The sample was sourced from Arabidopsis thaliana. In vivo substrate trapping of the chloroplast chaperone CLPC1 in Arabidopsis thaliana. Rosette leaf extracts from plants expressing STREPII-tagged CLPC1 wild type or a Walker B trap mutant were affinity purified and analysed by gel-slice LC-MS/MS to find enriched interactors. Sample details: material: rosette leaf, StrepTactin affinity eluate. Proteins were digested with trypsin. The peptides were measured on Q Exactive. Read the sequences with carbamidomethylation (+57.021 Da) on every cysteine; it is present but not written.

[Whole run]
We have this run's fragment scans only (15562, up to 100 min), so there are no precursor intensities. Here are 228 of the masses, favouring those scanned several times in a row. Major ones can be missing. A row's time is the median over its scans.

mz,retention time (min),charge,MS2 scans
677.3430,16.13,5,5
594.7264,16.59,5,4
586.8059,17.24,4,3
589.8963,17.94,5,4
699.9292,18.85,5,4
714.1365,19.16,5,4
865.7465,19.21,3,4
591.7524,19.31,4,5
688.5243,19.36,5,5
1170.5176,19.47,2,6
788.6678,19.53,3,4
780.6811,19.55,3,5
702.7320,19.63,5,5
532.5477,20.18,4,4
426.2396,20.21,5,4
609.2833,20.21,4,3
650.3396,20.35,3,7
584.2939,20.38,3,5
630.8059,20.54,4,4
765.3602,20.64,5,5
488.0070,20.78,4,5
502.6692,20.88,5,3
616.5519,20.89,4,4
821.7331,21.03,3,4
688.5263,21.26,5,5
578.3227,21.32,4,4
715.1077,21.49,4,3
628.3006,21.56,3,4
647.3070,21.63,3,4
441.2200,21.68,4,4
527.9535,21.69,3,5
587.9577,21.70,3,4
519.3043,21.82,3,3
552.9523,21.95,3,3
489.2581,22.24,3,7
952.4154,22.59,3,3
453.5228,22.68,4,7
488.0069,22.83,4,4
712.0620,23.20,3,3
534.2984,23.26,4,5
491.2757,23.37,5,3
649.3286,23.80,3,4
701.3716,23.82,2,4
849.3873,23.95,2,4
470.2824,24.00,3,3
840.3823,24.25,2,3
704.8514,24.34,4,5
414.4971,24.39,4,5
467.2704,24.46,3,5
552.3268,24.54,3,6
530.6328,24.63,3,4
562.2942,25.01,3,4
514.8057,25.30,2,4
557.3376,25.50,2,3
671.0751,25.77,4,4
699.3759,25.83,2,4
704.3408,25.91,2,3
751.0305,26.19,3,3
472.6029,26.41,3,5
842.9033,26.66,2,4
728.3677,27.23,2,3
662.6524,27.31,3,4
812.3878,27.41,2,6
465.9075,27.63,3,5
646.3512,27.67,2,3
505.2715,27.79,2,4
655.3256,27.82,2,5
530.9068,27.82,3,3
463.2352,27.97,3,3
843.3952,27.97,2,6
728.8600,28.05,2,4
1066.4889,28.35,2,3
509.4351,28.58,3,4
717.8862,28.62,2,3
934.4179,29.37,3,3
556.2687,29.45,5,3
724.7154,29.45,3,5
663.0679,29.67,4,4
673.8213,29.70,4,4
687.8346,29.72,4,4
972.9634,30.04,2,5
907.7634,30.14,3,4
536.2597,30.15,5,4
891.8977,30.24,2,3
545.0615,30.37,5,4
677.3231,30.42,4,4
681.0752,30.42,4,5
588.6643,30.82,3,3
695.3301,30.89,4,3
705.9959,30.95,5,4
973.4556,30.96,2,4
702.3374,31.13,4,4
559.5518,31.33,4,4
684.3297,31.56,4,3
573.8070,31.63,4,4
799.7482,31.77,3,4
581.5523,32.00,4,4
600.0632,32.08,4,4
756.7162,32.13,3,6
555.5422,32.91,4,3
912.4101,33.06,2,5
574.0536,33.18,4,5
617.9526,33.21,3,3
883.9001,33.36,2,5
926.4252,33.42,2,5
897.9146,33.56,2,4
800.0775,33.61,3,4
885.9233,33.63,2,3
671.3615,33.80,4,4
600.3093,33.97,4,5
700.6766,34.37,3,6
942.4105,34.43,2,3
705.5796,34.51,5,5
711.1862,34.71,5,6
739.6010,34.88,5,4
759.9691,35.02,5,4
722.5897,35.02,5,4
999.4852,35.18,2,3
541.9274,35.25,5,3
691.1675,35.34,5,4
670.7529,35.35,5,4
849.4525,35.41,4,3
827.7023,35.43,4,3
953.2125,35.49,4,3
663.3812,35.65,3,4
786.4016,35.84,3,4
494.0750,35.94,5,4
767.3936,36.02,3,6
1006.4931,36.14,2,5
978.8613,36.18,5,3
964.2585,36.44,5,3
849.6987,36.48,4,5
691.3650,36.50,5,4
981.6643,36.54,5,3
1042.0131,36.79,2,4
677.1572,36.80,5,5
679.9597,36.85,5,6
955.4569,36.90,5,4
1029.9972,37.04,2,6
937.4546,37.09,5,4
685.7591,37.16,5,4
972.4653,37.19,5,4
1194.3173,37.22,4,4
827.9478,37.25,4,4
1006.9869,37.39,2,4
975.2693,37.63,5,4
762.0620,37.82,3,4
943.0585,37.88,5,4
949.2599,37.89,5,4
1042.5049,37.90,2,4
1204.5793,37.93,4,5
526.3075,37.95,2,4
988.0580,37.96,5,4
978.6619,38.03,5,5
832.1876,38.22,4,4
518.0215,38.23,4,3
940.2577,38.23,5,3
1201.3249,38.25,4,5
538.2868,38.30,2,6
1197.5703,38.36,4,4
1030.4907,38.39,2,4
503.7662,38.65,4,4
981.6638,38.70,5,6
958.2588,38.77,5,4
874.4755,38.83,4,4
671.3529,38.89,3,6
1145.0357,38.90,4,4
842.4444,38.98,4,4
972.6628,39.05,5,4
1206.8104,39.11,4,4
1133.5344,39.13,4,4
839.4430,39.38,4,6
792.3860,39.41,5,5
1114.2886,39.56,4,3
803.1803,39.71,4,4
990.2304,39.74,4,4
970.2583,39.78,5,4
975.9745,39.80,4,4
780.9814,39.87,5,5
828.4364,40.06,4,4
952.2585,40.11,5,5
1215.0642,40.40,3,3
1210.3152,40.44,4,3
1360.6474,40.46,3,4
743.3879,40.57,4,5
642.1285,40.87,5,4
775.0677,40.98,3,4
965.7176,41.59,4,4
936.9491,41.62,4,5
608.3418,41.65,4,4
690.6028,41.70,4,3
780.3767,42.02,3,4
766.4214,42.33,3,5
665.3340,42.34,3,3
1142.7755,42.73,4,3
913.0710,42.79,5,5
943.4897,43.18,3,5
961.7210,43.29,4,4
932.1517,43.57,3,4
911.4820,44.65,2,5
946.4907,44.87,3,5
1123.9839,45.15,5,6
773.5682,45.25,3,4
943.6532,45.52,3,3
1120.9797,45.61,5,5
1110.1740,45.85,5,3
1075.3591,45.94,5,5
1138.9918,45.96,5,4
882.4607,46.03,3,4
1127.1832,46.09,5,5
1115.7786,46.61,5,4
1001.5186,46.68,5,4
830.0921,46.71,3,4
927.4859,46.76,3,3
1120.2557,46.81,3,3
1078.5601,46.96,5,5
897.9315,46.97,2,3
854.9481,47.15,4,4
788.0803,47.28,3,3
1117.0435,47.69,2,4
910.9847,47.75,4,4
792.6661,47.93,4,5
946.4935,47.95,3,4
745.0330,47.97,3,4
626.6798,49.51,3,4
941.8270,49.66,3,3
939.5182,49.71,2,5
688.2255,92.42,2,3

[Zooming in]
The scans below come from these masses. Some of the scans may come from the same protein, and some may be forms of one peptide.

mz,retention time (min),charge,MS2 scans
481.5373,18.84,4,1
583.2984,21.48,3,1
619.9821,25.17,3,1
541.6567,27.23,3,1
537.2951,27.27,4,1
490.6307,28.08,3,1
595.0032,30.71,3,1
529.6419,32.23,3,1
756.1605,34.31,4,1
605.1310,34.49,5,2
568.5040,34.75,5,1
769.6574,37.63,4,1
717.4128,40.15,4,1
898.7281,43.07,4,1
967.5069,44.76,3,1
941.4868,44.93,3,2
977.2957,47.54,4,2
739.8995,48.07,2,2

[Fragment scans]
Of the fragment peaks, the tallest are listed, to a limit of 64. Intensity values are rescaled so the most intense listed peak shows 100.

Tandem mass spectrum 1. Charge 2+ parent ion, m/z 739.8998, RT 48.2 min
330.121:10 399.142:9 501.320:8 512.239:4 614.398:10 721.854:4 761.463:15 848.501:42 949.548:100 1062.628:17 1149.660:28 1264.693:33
Fragment ions:
| m/z | ion |
|---|---|
| 501.320 | y4 |
| 614.398 | y5 +L |
| 761.463 | y6 +F |
| 848.501 | y7 +S |
| 949.548 | y8 +T |
| 1062.628 | y9 +L |
| 1149.660 | y10 +S |
| 1264.693 | y11 +D |
| 512.239 | b5-H2O |
Possible sequences:
1. DVDSLTSFLNLVR (99%)
Protein: 5'-adenylylsulfate reductase 3, chloroplastic (APR3, P92980)

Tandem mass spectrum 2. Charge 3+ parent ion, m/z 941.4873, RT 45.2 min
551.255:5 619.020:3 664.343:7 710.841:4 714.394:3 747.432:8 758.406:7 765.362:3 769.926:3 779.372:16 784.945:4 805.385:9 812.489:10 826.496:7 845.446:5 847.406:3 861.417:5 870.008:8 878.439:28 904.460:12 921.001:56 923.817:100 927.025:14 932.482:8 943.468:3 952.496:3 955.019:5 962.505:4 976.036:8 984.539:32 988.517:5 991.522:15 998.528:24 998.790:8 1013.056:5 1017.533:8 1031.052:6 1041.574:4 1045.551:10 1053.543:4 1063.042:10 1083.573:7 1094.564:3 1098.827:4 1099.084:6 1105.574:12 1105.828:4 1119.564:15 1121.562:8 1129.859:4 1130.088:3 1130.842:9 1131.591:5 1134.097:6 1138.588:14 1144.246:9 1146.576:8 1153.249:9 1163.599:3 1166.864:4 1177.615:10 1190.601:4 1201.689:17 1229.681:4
Fragment ions: none
Possible sequences: no reliable match

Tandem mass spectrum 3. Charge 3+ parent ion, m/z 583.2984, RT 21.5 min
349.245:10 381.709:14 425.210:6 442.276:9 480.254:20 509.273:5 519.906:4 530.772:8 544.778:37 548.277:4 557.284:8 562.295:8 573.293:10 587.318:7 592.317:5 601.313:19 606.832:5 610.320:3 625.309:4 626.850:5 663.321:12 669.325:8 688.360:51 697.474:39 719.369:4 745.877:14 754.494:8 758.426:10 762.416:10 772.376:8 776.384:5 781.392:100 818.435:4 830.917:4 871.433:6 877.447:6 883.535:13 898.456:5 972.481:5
Fragment ions:
| m/z | ion |
|---|---|
| 425.210 | y3 +YSR |
| 663.321 | y5 +TH |
| 877.447 | y7 +TI |
| 688.360 | y12^2+ |
| 745.877 | y13^2+ +D |
| 781.392 | y14^2+ +A |
| 830.917 | y15^2+ +V |
| 871.433 | b9 |
| 972.481 | b10 +T |
| 772.376 | y14-H2O^2+ |
Possible sequences:
1. SVADARVGDTITHYSR (99%)
Protein: Translation factor GUF1 homolog, chloroplastic (At5g08650, Q9FNM5)

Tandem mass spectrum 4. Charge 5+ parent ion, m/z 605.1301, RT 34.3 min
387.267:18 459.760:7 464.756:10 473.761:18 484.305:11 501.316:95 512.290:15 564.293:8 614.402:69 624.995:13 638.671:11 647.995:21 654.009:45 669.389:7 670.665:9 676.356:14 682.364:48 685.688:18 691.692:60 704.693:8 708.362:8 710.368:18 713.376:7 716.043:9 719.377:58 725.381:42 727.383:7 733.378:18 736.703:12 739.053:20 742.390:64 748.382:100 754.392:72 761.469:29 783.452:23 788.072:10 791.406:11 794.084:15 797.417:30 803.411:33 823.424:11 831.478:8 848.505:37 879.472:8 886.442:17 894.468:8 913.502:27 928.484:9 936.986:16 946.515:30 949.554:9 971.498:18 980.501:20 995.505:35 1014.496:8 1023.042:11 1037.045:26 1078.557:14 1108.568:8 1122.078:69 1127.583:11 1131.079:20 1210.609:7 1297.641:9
Compared with scan 1, the neutral mass is about 1542.83 Da heavier. Shared peaks include scan 1's y4, y5, y6, y7 and y8.
Fragment ions:
| m/z | ion |
|---|---|
| 501.316 | y4 |
| 614.402 | y5 +L |
| 761.469 | y6 +F |
| 848.505 | y7 +S |
| 949.554 | y8 +T |
| 783.452 | b7 |
| 946.515 | b8 +Y |
| 473.761 | b8^2+ |
| 879.472 | b15^2+ |
| 936.986 | b16^2+ +D |
| 624.995 | b16^3+ |
| 980.501 | b17^2+ +S |
| 654.009 | b17^3+ |
| 1037.045 | b18^2+ +L |
| 725.381 | b19^3+ +T |
| 1131.079 | b20^2+ +S |
| 754.392 | b20^3+ |
| 803.411 | b21^3+ +F |
| 831.478 | y7-NH3 |
| 464.756 | b8-H2O^2+ |
| 971.498 | b17-H2O^2+ |
| 1078.557 | b19-H2O^2+ |
| 1122.078 | b20-H2O^2+ |
Possible sequences:
1. NSSRPIKYPSEKRDVDSLTSFLNLVR (90%)
Protein: 5'-adenylylsulfate reductase 3, chloroplastic (APR3, P92980)

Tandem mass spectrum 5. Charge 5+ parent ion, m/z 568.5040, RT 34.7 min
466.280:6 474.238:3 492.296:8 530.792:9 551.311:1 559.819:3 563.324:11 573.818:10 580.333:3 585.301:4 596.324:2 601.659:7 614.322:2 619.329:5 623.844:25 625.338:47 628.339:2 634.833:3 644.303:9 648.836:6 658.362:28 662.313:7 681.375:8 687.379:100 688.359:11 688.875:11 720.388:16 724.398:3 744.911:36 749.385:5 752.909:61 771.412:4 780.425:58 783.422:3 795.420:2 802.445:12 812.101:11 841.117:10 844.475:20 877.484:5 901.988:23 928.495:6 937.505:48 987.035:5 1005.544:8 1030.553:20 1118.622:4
Fragment ions:
| m/z | ion |
|---|---|
| 530.792 | y8^2+ |
| 580.333 | y9^2+ +V |
| 623.844 | y10^2+ +S |
| 688.359 | y11^2+ +E |
| 744.911 | y12^2+ +I |
| 780.425 | y13^2+ +A |
| 844.475 | y14^2+ +K |
| 563.324 | y14^3+ |
| 901.988 | y15^2+ +D |
| 601.659 | y15^3+ |
| 937.505 | y16^2+ +A |
| 625.338 | y16^3+ |
| 987.035 | y17^2+ +V |
| 658.362 | y17^3+ |
| 1030.553 | y18^2+ +S |
| 687.379 | y18^3+ |
| 720.388 | y19^3+ +V |
| 812.101 | y22^3+ +SST |
| 841.117 | y23^3+ +S |
| 771.412 | y13-H2O^2+ |
| 928.495 | y16-H2O^2+ |
| 474.238 | b5-H2O |
| 662.313 | b7-H2O |
Possible sequences:
1. VFASSSTVSVADKAIESVEETERLKR (99%)
Protein: Probable plastid-lipid-associated protein 1, chloroplastic (PAP1, O81439)

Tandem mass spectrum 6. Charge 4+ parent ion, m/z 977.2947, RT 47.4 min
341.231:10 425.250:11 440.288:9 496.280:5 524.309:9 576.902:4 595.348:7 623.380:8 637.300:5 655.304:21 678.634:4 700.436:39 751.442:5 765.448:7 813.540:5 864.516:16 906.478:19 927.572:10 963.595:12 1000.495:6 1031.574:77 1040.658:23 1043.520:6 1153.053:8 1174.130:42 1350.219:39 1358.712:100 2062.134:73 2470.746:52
Fragment ions:
| m/z | ion |
|---|---|
| 700.436 | y6 |
| 927.572 | y8 +NI |
| 1040.658 | y9 +L |
| 2062.134 | y18 |
| 1031.574 | y18^2+ |
| 1174.130 | y21^2+ +GLD |
| 1358.712 | y25^2+ |
| 440.288 | b5 |
| 765.448 | b8 +PID |
| 864.516 | b9 +V |
| 963.595 | b10 +V |
| 1350.219 | y25-NH3^2+ |
| 524.309 | int(PIDVV) |
| 623.380 | int(PIDVVV) |
Possible sequences:
1. VGLVAPIDVVVQPGNTGLDPSQTSFFQVLNIPTKINK (90%)
Protein: Large ribosomal subunit protein uL10y (RPP0B, Q42112) (or a close relative)

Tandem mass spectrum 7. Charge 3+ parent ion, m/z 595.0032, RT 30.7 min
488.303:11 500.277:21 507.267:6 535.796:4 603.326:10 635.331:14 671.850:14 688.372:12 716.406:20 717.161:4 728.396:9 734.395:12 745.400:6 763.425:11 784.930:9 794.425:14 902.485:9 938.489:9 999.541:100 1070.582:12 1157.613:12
Fragment ions:
| m/z | ion |
|---|---|
| 488.303 | y4 |
| 603.326 | y5 +N[+0.9840] |
| 716.406 | y6 +I |
| 902.485 | y7 +W |
| 999.541 | y8 +P |
| 500.277 | y8^2+ |
| 1070.582 | y9 +A |
| 535.796 | y9^2+ |
| 1157.613 | y10 +S |
| 671.850 | y12^2+ +AN |
| 728.396 | y13^2+ +L |
| 784.930 | y14^2+ +I |
Possible sequences:
1. TIILANSAPWIN[+0.9840]GKQR (98%)
Protein: At4g22010 (SKS4, O65449)

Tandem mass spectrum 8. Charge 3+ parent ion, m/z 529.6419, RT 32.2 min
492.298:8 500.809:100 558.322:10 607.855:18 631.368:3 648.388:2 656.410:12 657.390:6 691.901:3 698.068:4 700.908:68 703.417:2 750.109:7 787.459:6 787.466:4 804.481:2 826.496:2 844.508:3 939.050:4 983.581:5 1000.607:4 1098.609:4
Fragment ions:
| m/z | ion |
|---|---|
| 648.388 | y5 |
| 804.481 | y7 +GV |
| 1000.607 | y9 +PV |
| 500.809 | y9^2+ |
| 558.322 | y10^2+ +D |
| 607.855 | y11^2+ +V |
| 657.390 | y12^2+ +V |
| 700.908 | y13^2+ +S |
| 631.368 | y5-NH3 |
| 787.459 | y7-NH3 |
| 983.581 | y9-NH3 |
| 492.298 | y9-NH3^2+ |
| 1098.609 | y10-NH3 |
| 691.901 | y13-H2O^2+ |
Possible sequences:
1. SVSVVDPVGVGIFRR (99%)
Protein: At5g02890 (At5g02890, Q9LYZ6)

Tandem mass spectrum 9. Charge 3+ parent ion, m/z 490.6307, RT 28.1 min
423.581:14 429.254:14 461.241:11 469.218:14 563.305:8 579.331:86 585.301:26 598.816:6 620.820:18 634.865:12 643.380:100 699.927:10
Fragment ions:
| m/z | ion |
|---|---|
| 461.241 | y4 |
| 579.331 | y10^2+ |
| 643.380 | y11^2+ +K |
| 429.254 | y11^3+ |
| 699.927 | y12^2+ +L |
| 634.865 | y11-NH3^2+ |
Possible sequences:
1. ALKGLRAWITGQR (90%)
Protein: 5'-adenylylsulfate reductase 3, chloroplastic (APR3, P92980)

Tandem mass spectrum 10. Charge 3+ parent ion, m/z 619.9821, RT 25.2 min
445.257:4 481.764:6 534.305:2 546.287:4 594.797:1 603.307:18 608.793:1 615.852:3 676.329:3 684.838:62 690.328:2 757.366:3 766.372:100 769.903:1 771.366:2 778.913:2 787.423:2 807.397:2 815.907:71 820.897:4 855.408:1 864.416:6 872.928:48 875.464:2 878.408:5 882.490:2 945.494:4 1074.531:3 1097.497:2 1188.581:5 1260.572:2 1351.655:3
Fragment ions:
| m/z | ion |
|---|---|
| 534.305 | y4 |
| 481.764 | y9^2+ |
| 546.287 | y10^2+ +E |
| 603.307 | y11^2+ +N |
| 684.838 | y12^2+ +Y |
| 766.372 | y13^2+ +Y |
| 815.907 | y14^2+ +V |
| 872.928 | y15^2+ +N |
| 787.423 | y7-NH3 |
| 945.494 | y9-NH3 |
| 1074.531 | y10-NH3 |
| 1188.581 | y11-NH3 |
| 594.797 | y11-NH3^2+ |
| 1351.655 | y12-NH3 |
| 676.329 | y12-NH3^2+ |
| 757.366 | y13-H2O^2+ |
| 807.397 | y14-NH3^2+ |
| 864.416 | y15-NH3^2+ |
| 878.408 | b7-H2O |
Possible sequences:
1. INVYYNEASGGRYVPR (99%)
Protein: Tubulin beta-5 chain (TUBB5, P29513) (or a close relative)

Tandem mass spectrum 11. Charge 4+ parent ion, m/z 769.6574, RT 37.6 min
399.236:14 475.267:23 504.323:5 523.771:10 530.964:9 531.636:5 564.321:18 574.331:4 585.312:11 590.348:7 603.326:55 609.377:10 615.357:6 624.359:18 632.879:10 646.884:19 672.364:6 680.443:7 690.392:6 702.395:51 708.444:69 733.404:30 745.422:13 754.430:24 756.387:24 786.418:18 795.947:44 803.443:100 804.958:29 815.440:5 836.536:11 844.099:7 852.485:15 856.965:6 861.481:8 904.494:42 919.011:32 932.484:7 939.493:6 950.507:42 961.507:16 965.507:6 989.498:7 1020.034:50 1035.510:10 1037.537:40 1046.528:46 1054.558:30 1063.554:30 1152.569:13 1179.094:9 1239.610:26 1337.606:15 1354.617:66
Fragment ions:
| m/z | ion |
|---|---|
| 475.267 | y4 |
| 603.326 | y5 +Q |
| 702.395 | y6 +V |
| 803.443 | y7 +T |
| 950.507 | y8 +F |
| 1037.537 | y9 +S |
| 1152.569 | y10 +D |
| 1239.610 | y11 +S |
| 1354.617 | y12 +D |
| 399.236 | b3 +RIE |
| 609.377 | b5 +PL |
| 708.444 | b6 +V |
| 836.536 | b7 +K |
| 590.348 | b10^2+ +VDE |
| 646.884 | b11^2+ +I |
| 690.392 | b12^2+ +S |
| 754.430 | b13^2+ +Q |
| 804.958 | b14^2+ +T |
| 861.481 | b15^2+ +I |
| 919.011 | b16^2+ +D |
| 1020.034 | b18^2+ +SD |
| 1063.554 | b19^2+ +S |
| 585.312 | y5-H2O |
| 786.418 | y7-NH3 |
| 932.484 | y8-H2O |
| 1337.606 | y12-NH3 |
| 745.422 | b13-H2O^2+ |
| 795.947 | b14-H2O^2+ |
| 852.485 | b15-H2O^2+ |
| 1054.558 | b19-H2O^2+ |
| 1179.094 | b21-NH3^2+ |
| 680.443 | a6 |
Possible sequences:
1. RIEPLVKVDEISQTIDSDSFTVQNSVR (99%)
Protein: Probable plastid-lipid-associated protein 1, chloroplastic (PAP1, O81439)

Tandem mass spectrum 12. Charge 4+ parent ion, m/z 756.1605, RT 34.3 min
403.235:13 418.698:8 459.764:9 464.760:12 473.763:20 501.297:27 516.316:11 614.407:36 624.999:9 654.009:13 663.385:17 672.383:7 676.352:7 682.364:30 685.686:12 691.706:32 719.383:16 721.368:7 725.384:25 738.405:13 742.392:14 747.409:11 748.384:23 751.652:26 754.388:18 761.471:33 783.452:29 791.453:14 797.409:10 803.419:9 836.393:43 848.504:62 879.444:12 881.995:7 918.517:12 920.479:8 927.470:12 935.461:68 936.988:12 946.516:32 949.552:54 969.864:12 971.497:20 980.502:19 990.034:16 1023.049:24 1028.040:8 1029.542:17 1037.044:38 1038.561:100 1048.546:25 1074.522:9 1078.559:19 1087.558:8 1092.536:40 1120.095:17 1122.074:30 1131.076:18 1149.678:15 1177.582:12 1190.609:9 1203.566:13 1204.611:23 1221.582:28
The same neutral mass as scan 4, at another charge and at about the same time. Shared peaks include that scan's b19^3+, b20^2+, b20^3+, b21^3+, y5, y6, y7 and y8.
Fragment ions:
| m/z | ion |
|---|---|
| 614.407 | y5 |
| 761.471 | y6 +F |
| 848.504 | y7 +S |
| 949.552 | y8 +T |
| 1149.678 | y10 +SL |
| 881.995 | y15^2+ |
| 990.034 | y17^2+ +SE |
| 1038.561 | y18^2+ +P |
| 1120.095 | y19^2+ +Y |
| 969.864 | y25^3+ |
| 783.452 | b7 |
| 946.516 | b8 +Y |
| 473.763 | b8^2+ |
| 936.988 | b16^2+ |
| 624.999 | b16^3+ |
| 980.502 | b17^2+ +S |
| 654.009 | b17^3+ |
| 1037.044 | b18^2+ +L |
| 691.706 | b18^3+ |
| 1087.558 | b19^2+ +T |
| 725.384 | b19^3+ |
| 1131.076 | b20^2+ +S |
| 754.388 | b20^3+ |
| 1204.611 | b21^2+ +F |
| 803.419 | b21^3+ |
| 1029.542 | y18-H2O^2+ |
| 464.760 | b8-H2O^2+ |
| 971.497 | b17-H2O^2+ |
| 1028.040 | b18-H2O^2+ |
| 1078.559 | b19-H2O^2+ |
| 1122.074 | b20-H2O^2+ |
| 918.517 | a8 |
| 751.652 | p-H2O^4+ |
Possible sequences:
1. NSSRPIKYPSEKRDVDSLTSFLNLVR (90%)
Protein: 5'-adenylylsulfate reductase 3, chloroplastic (APR3, P92980)

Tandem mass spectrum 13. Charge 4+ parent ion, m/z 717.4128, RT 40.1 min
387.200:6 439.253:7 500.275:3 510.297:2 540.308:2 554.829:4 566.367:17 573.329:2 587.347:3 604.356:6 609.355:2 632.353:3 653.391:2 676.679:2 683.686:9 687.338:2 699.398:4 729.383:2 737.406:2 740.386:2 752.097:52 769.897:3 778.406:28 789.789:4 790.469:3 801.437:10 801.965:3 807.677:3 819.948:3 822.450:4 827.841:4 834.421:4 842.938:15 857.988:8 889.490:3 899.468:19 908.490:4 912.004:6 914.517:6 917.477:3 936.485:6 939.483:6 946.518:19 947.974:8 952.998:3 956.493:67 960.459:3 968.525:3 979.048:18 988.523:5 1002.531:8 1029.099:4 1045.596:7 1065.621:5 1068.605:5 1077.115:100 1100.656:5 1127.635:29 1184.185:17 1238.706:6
Fragment ions:
| m/z | ion |
|---|---|
| 889.490 | y9 |
| 946.518 | y10 +G |
| 1045.596 | y11 +V |
| 587.347 | y12^2+ +K |
| 737.406 | y15^2+ +QGD |
| 801.437 | y16^2+ +K |
| 857.988 | y17^2+ +I |
| 914.517 | y18^2+ +L |
| 979.048 | y19^2+ +E |
| 1077.115 | y21^2+ +PV |
| 1127.635 | y22^2+ +T |
| 752.097 | y22^3+ |
| 1184.185 | y23^2+ +I |
| 789.789 | y23^3+ |
| 500.275 | b5 |
| 1068.605 | y21-NH3^2+ |
| 439.253 | int(PVEL) |
Possible sequences:
1. GTVEIITPVELIKQGDKVGSSEAALLAK (90%)
Protein: Large ribosomal subunit protein uL10y (RPP0B, Q42112) (or a close relative)

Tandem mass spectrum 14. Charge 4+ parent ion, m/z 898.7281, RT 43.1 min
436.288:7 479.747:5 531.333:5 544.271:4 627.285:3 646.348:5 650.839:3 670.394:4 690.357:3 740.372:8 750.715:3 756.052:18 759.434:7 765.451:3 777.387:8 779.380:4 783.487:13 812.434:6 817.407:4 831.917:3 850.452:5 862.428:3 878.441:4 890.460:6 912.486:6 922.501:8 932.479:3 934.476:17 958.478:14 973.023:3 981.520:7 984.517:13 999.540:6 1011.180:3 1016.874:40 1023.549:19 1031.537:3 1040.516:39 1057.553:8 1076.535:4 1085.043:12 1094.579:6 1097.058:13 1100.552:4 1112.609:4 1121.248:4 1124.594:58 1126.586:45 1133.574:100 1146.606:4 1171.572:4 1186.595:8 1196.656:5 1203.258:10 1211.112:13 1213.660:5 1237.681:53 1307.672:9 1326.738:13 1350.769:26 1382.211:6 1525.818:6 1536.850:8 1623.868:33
Fragment ions:
| m/z | ion |
|---|---|
| 531.333 | y4 |
| 646.348 | y5 +D |
| 759.434 | y6 +L |
| 922.501 | y7 +Y |
| 1023.549 | y8 +T |
| 1124.594 | y9 +T |
| 1237.681 | y10 +L |
| 1350.769 | y11 +L |
| 1536.850 | y12 +W |
| 1623.868 | y13 +S |
| 812.434 | y13^2+ |
| 1085.043 | y18^2+ |
| 1133.574 | y19^2+ +P |
| 756.052 | y19^3+ |
| 984.517 | y25^3+ |
| 1016.874 | y26^3+ +P |
| 1126.586 | y29^3+ +SNQ |
| 544.271 | b5 |
| 1213.660 | b11 |
| 1326.738 | b12 +L |
| 1076.535 | y18-NH3^2+ |
| 670.394 | int(PPLKFS) |
Possible sequences:
1. TISNQPPLKFSLPSDNTQSWLLTTYLDKDLR (99%)
Protein: Probable plastid-lipid-associated protein 1, chloroplastic (PAP1, O81439)

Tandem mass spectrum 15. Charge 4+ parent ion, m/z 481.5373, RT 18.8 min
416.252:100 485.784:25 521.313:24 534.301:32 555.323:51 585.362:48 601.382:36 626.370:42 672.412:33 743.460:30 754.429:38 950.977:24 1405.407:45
Fragment ions:
| m/z | ion |
|---|---|
| 601.382 | y6 |
| 672.412 | y7 +A |
| 743.460 | y8 +A |
| 485.784 | y10^2+ +NI |
| 521.313 | y11^2+ +A |
| 585.362 | y12^2+ +K |
| 555.323 | b5 |
| 626.370 | b6 +A |
| 754.429 | b7 +Q |
| 534.301 | b10^2+ +KAN |
Possible sequences:
1. LRGIDAQKANIAAGKAVAR (99%)
Protein: T-complex protein 1 subunit epsilon (CCT5, O04450)

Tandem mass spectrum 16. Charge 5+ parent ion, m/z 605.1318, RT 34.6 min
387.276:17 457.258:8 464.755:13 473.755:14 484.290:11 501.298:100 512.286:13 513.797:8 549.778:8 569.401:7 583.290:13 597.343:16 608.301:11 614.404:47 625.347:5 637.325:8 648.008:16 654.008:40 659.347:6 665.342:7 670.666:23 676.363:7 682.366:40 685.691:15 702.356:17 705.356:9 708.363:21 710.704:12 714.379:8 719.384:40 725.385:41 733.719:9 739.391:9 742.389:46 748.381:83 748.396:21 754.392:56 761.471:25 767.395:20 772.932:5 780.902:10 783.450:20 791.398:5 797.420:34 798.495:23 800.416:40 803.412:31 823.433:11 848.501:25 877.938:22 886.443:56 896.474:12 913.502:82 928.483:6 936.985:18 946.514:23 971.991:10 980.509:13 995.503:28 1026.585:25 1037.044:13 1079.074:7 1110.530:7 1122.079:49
Same precursor as scan 4 and at about the same time. Shared peaks include scan 4's b17^3+, b18^2+, b19^3+, b20^3+, b21^3+, y5, y6 and y7.
Fragment ions:
| m/z | ion |
|---|---|
| 387.276 | y3 +LVR |
| 614.404 | y5 +LN |
| 761.471 | y6 +F |
| 848.501 | y7 +S |
| 783.450 | b7 |
| 946.514 | b8 +Y |
| 473.755 | b8^2+ |
| 936.985 | b16^2+ |
| 980.509 | b17^2+ +S |
| 654.008 | b17^3+ |
| 1037.044 | b18^2+ +L |
| 725.385 | b19^3+ +T |
| 754.392 | b20^3+ +S |
| 803.412 | b21^3+ +F |
| 484.290 | y4-NH3 |
| 464.755 | b8-H2O^2+ |
| 971.991 | b17-NH3^2+ |
| 1122.079 | b20-H2O^2+ |
Possible sequences:
1. NSSRPIKYPSEKRDVDSLTSFLNLVR (90%)
Protein: 5'-adenylylsulfate reductase 3, chloroplastic (APR3, P92980)

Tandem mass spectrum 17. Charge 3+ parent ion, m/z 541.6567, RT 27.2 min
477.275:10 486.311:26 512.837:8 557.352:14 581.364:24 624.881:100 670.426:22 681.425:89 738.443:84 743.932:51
Fragment ions:
| m/z | ion |
|---|---|
| 486.311 | y4 |
| 557.352 | y5 +A |
| 670.426 | y6 +L |
| 512.837 | y9^2+ +RVV |
| 581.364 | y10^2+ +H |
| 624.881 | y11^2+ +S |
| 681.425 | y12^2+ +L |
| 738.443 | y13^2+ +N |
| 477.275 | b8^2+ |
Possible sequences:
1. FNLSHRVVLAPLTR (99%)
Protein: Putative 12-oxophytodienoate reductase-like protein 2A (At1g17990, P0DI08) (or a close relative)

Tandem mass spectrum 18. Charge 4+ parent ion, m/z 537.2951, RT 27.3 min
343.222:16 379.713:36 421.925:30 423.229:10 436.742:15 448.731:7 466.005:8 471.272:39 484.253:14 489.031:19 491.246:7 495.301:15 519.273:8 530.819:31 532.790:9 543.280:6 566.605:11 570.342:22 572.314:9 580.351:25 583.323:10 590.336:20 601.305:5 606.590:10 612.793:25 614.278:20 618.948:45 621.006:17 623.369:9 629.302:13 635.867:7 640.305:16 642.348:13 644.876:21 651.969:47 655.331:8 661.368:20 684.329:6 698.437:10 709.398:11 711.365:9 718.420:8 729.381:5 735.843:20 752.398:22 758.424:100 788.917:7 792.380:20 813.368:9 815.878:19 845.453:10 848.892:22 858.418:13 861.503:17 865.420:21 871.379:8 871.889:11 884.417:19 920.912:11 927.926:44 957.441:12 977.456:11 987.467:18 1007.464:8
Fragment ions:
| m/z | ion |
|---|---|
| 471.272 | y5 |
| 570.342 | y6 +V |
| 698.437 | y7 +K |
| 861.503 | y8 +Y |
| 495.301 | y9^2+ +K |
| 530.819 | y10^2+ +A |
| 580.351 | y11^2+ +V |
| 644.876 | y12^2+ +E |
| 709.398 | y13^2+ +E |
| 621.006 | y17^3+ |
| 543.280 | b5 |
| 642.348 | b6 +V |
| 729.381 | b7 +S |
| 858.418 | b8 +E |
| 987.467 | b9 +E |
| 788.917 | b14^2+ |
| 635.867 | y12-H2O^2+ |
| 711.365 | b7-H2O |
| 532.790 | p-H2O^4+ |
Possible sequences:
1. GDLKEVSEEVAKYKVGAPAR (99%)
Protein: Large ribosomal subunit protein uL10y (RPP0B, Q42112) (or a close relative)

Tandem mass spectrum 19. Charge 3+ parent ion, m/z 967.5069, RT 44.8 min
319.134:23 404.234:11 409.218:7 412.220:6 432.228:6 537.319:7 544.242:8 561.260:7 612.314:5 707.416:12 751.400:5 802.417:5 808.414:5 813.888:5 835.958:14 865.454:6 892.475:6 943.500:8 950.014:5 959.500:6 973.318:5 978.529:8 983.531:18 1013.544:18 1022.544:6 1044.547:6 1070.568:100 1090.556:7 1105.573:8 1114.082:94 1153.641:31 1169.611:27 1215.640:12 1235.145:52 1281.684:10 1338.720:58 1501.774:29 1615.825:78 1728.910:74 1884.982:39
Fragment ions:
| m/z | ion |
|---|---|
| 409.218 | y3 +AYR |
| 537.319 | y4 +K |
| 707.416 | y6 +GL |
| 983.531 | y8 +FE |
| 1153.641 | y10 +GL |
| 1281.684 | y11 +Q |
| 1338.720 | y12 +G |
| 1501.774 | y13 +Y |
| 751.400 | y13^2+ |
| 1615.825 | y14 +N |
| 808.414 | y14^2+ |
| 1728.910 | y15 +L |
| 1884.982 | y17 +GV |
| 978.529 | y18^2+ +A |
| 1070.568 | y20^2+ +PS |
| 1114.082 | y21^2+ +S |
| 1235.145 | y23^2+ +EI |
| 319.134 | b3 +FGN |
| 432.228 | b4 +I |
| 561.260 | b5 +E |
| 1105.573 | y21-NH3^2+ |
| 544.242 | b5-NH3 |
| 412.220 | int(PSAGV) |
Possible sequences:
1. FGNIEISPSAGVLNYGQGLFEGLKAYR (99%)
Protein: Branched-chain-amino-acid aminotransferase 3, chloroplastic (BCAT3, Q9M401)

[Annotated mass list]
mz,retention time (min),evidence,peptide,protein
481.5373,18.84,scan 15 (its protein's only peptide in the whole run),LRGIDAQKANIAAGKAVAR,CCT5 (rests on one peptide)
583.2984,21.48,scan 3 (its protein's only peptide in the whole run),SVADARVGDTITHYSR,At5g08650 (rests on one peptide)
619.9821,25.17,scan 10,INVYYNEASGGRYVPR,TUBB5 (or a close relative)
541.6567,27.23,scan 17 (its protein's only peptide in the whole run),FNLSHRVVLAPLTR,At1g17990 (or a close relative) (rests on one peptide)
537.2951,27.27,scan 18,GDLKEVSEEVAKYKVGAPAR,RPP0B (or a close relative)
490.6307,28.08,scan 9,ALKGLRAWITGQR,APR3
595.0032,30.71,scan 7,TIILANSAPWIN[+0.9840]GKQR,SKS4
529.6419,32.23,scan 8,SVSVVDPVGVGIFRR,At5g02890 (Q9LYZ6)
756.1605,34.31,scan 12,NSSRPIKYPSEKRDVDSLTSFLNLVR,APR3
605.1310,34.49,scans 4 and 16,NSSRPIKYPSEKRDVDSLTSFLNLVR,APR3
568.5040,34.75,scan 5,VFASSSTVSVADKAIESVEETERLKR,PAP1
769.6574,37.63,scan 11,RIEPLVKVDEISQTIDSDSFTVQNSVR,PAP1
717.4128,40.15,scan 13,GTVEIITPVELIKQGDKVGSSEAALLAK,RPP0B (or a close relative)
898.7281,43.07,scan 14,TISNQPPLKFSLPSDNTQSWLLTTYLDKDLR,PAP1
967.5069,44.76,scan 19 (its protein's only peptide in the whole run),FGNIEISPSAGVLNYGQGLFEGLKAYR,BCAT3 (rests on one peptide)
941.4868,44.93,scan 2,unlabelled,-
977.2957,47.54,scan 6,VGLVAPIDVVVQPGNTGLDPSQTSFFQVLNIPTKINK,RPP0B (or a close relative)
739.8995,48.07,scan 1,DVDSLTSFLNLVR,APR3

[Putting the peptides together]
- Scans 1, 4, 9, 12 and 16: 3 peptides of 5'-adenylylsulfate reductase 3, chloroplastic (APR3, P92980). These scans cover residues 206-218 and 433-458 of its 458 residues.
- Scans 5, 11 and 14: 3 peptides of Probable plastid-lipid-associated protein 1, chloroplastic (PAP1, O81439). These scans cover residues 71-96, 163-189 and 266-296 of its 318 residues.
- Scans 6, 13 and 18: 3 peptides of Large ribosomal subunit protein uL10y (RPP0B, Q42112). These scans cover residues 95-179 of its 320 residues. Each could also come from a close relative.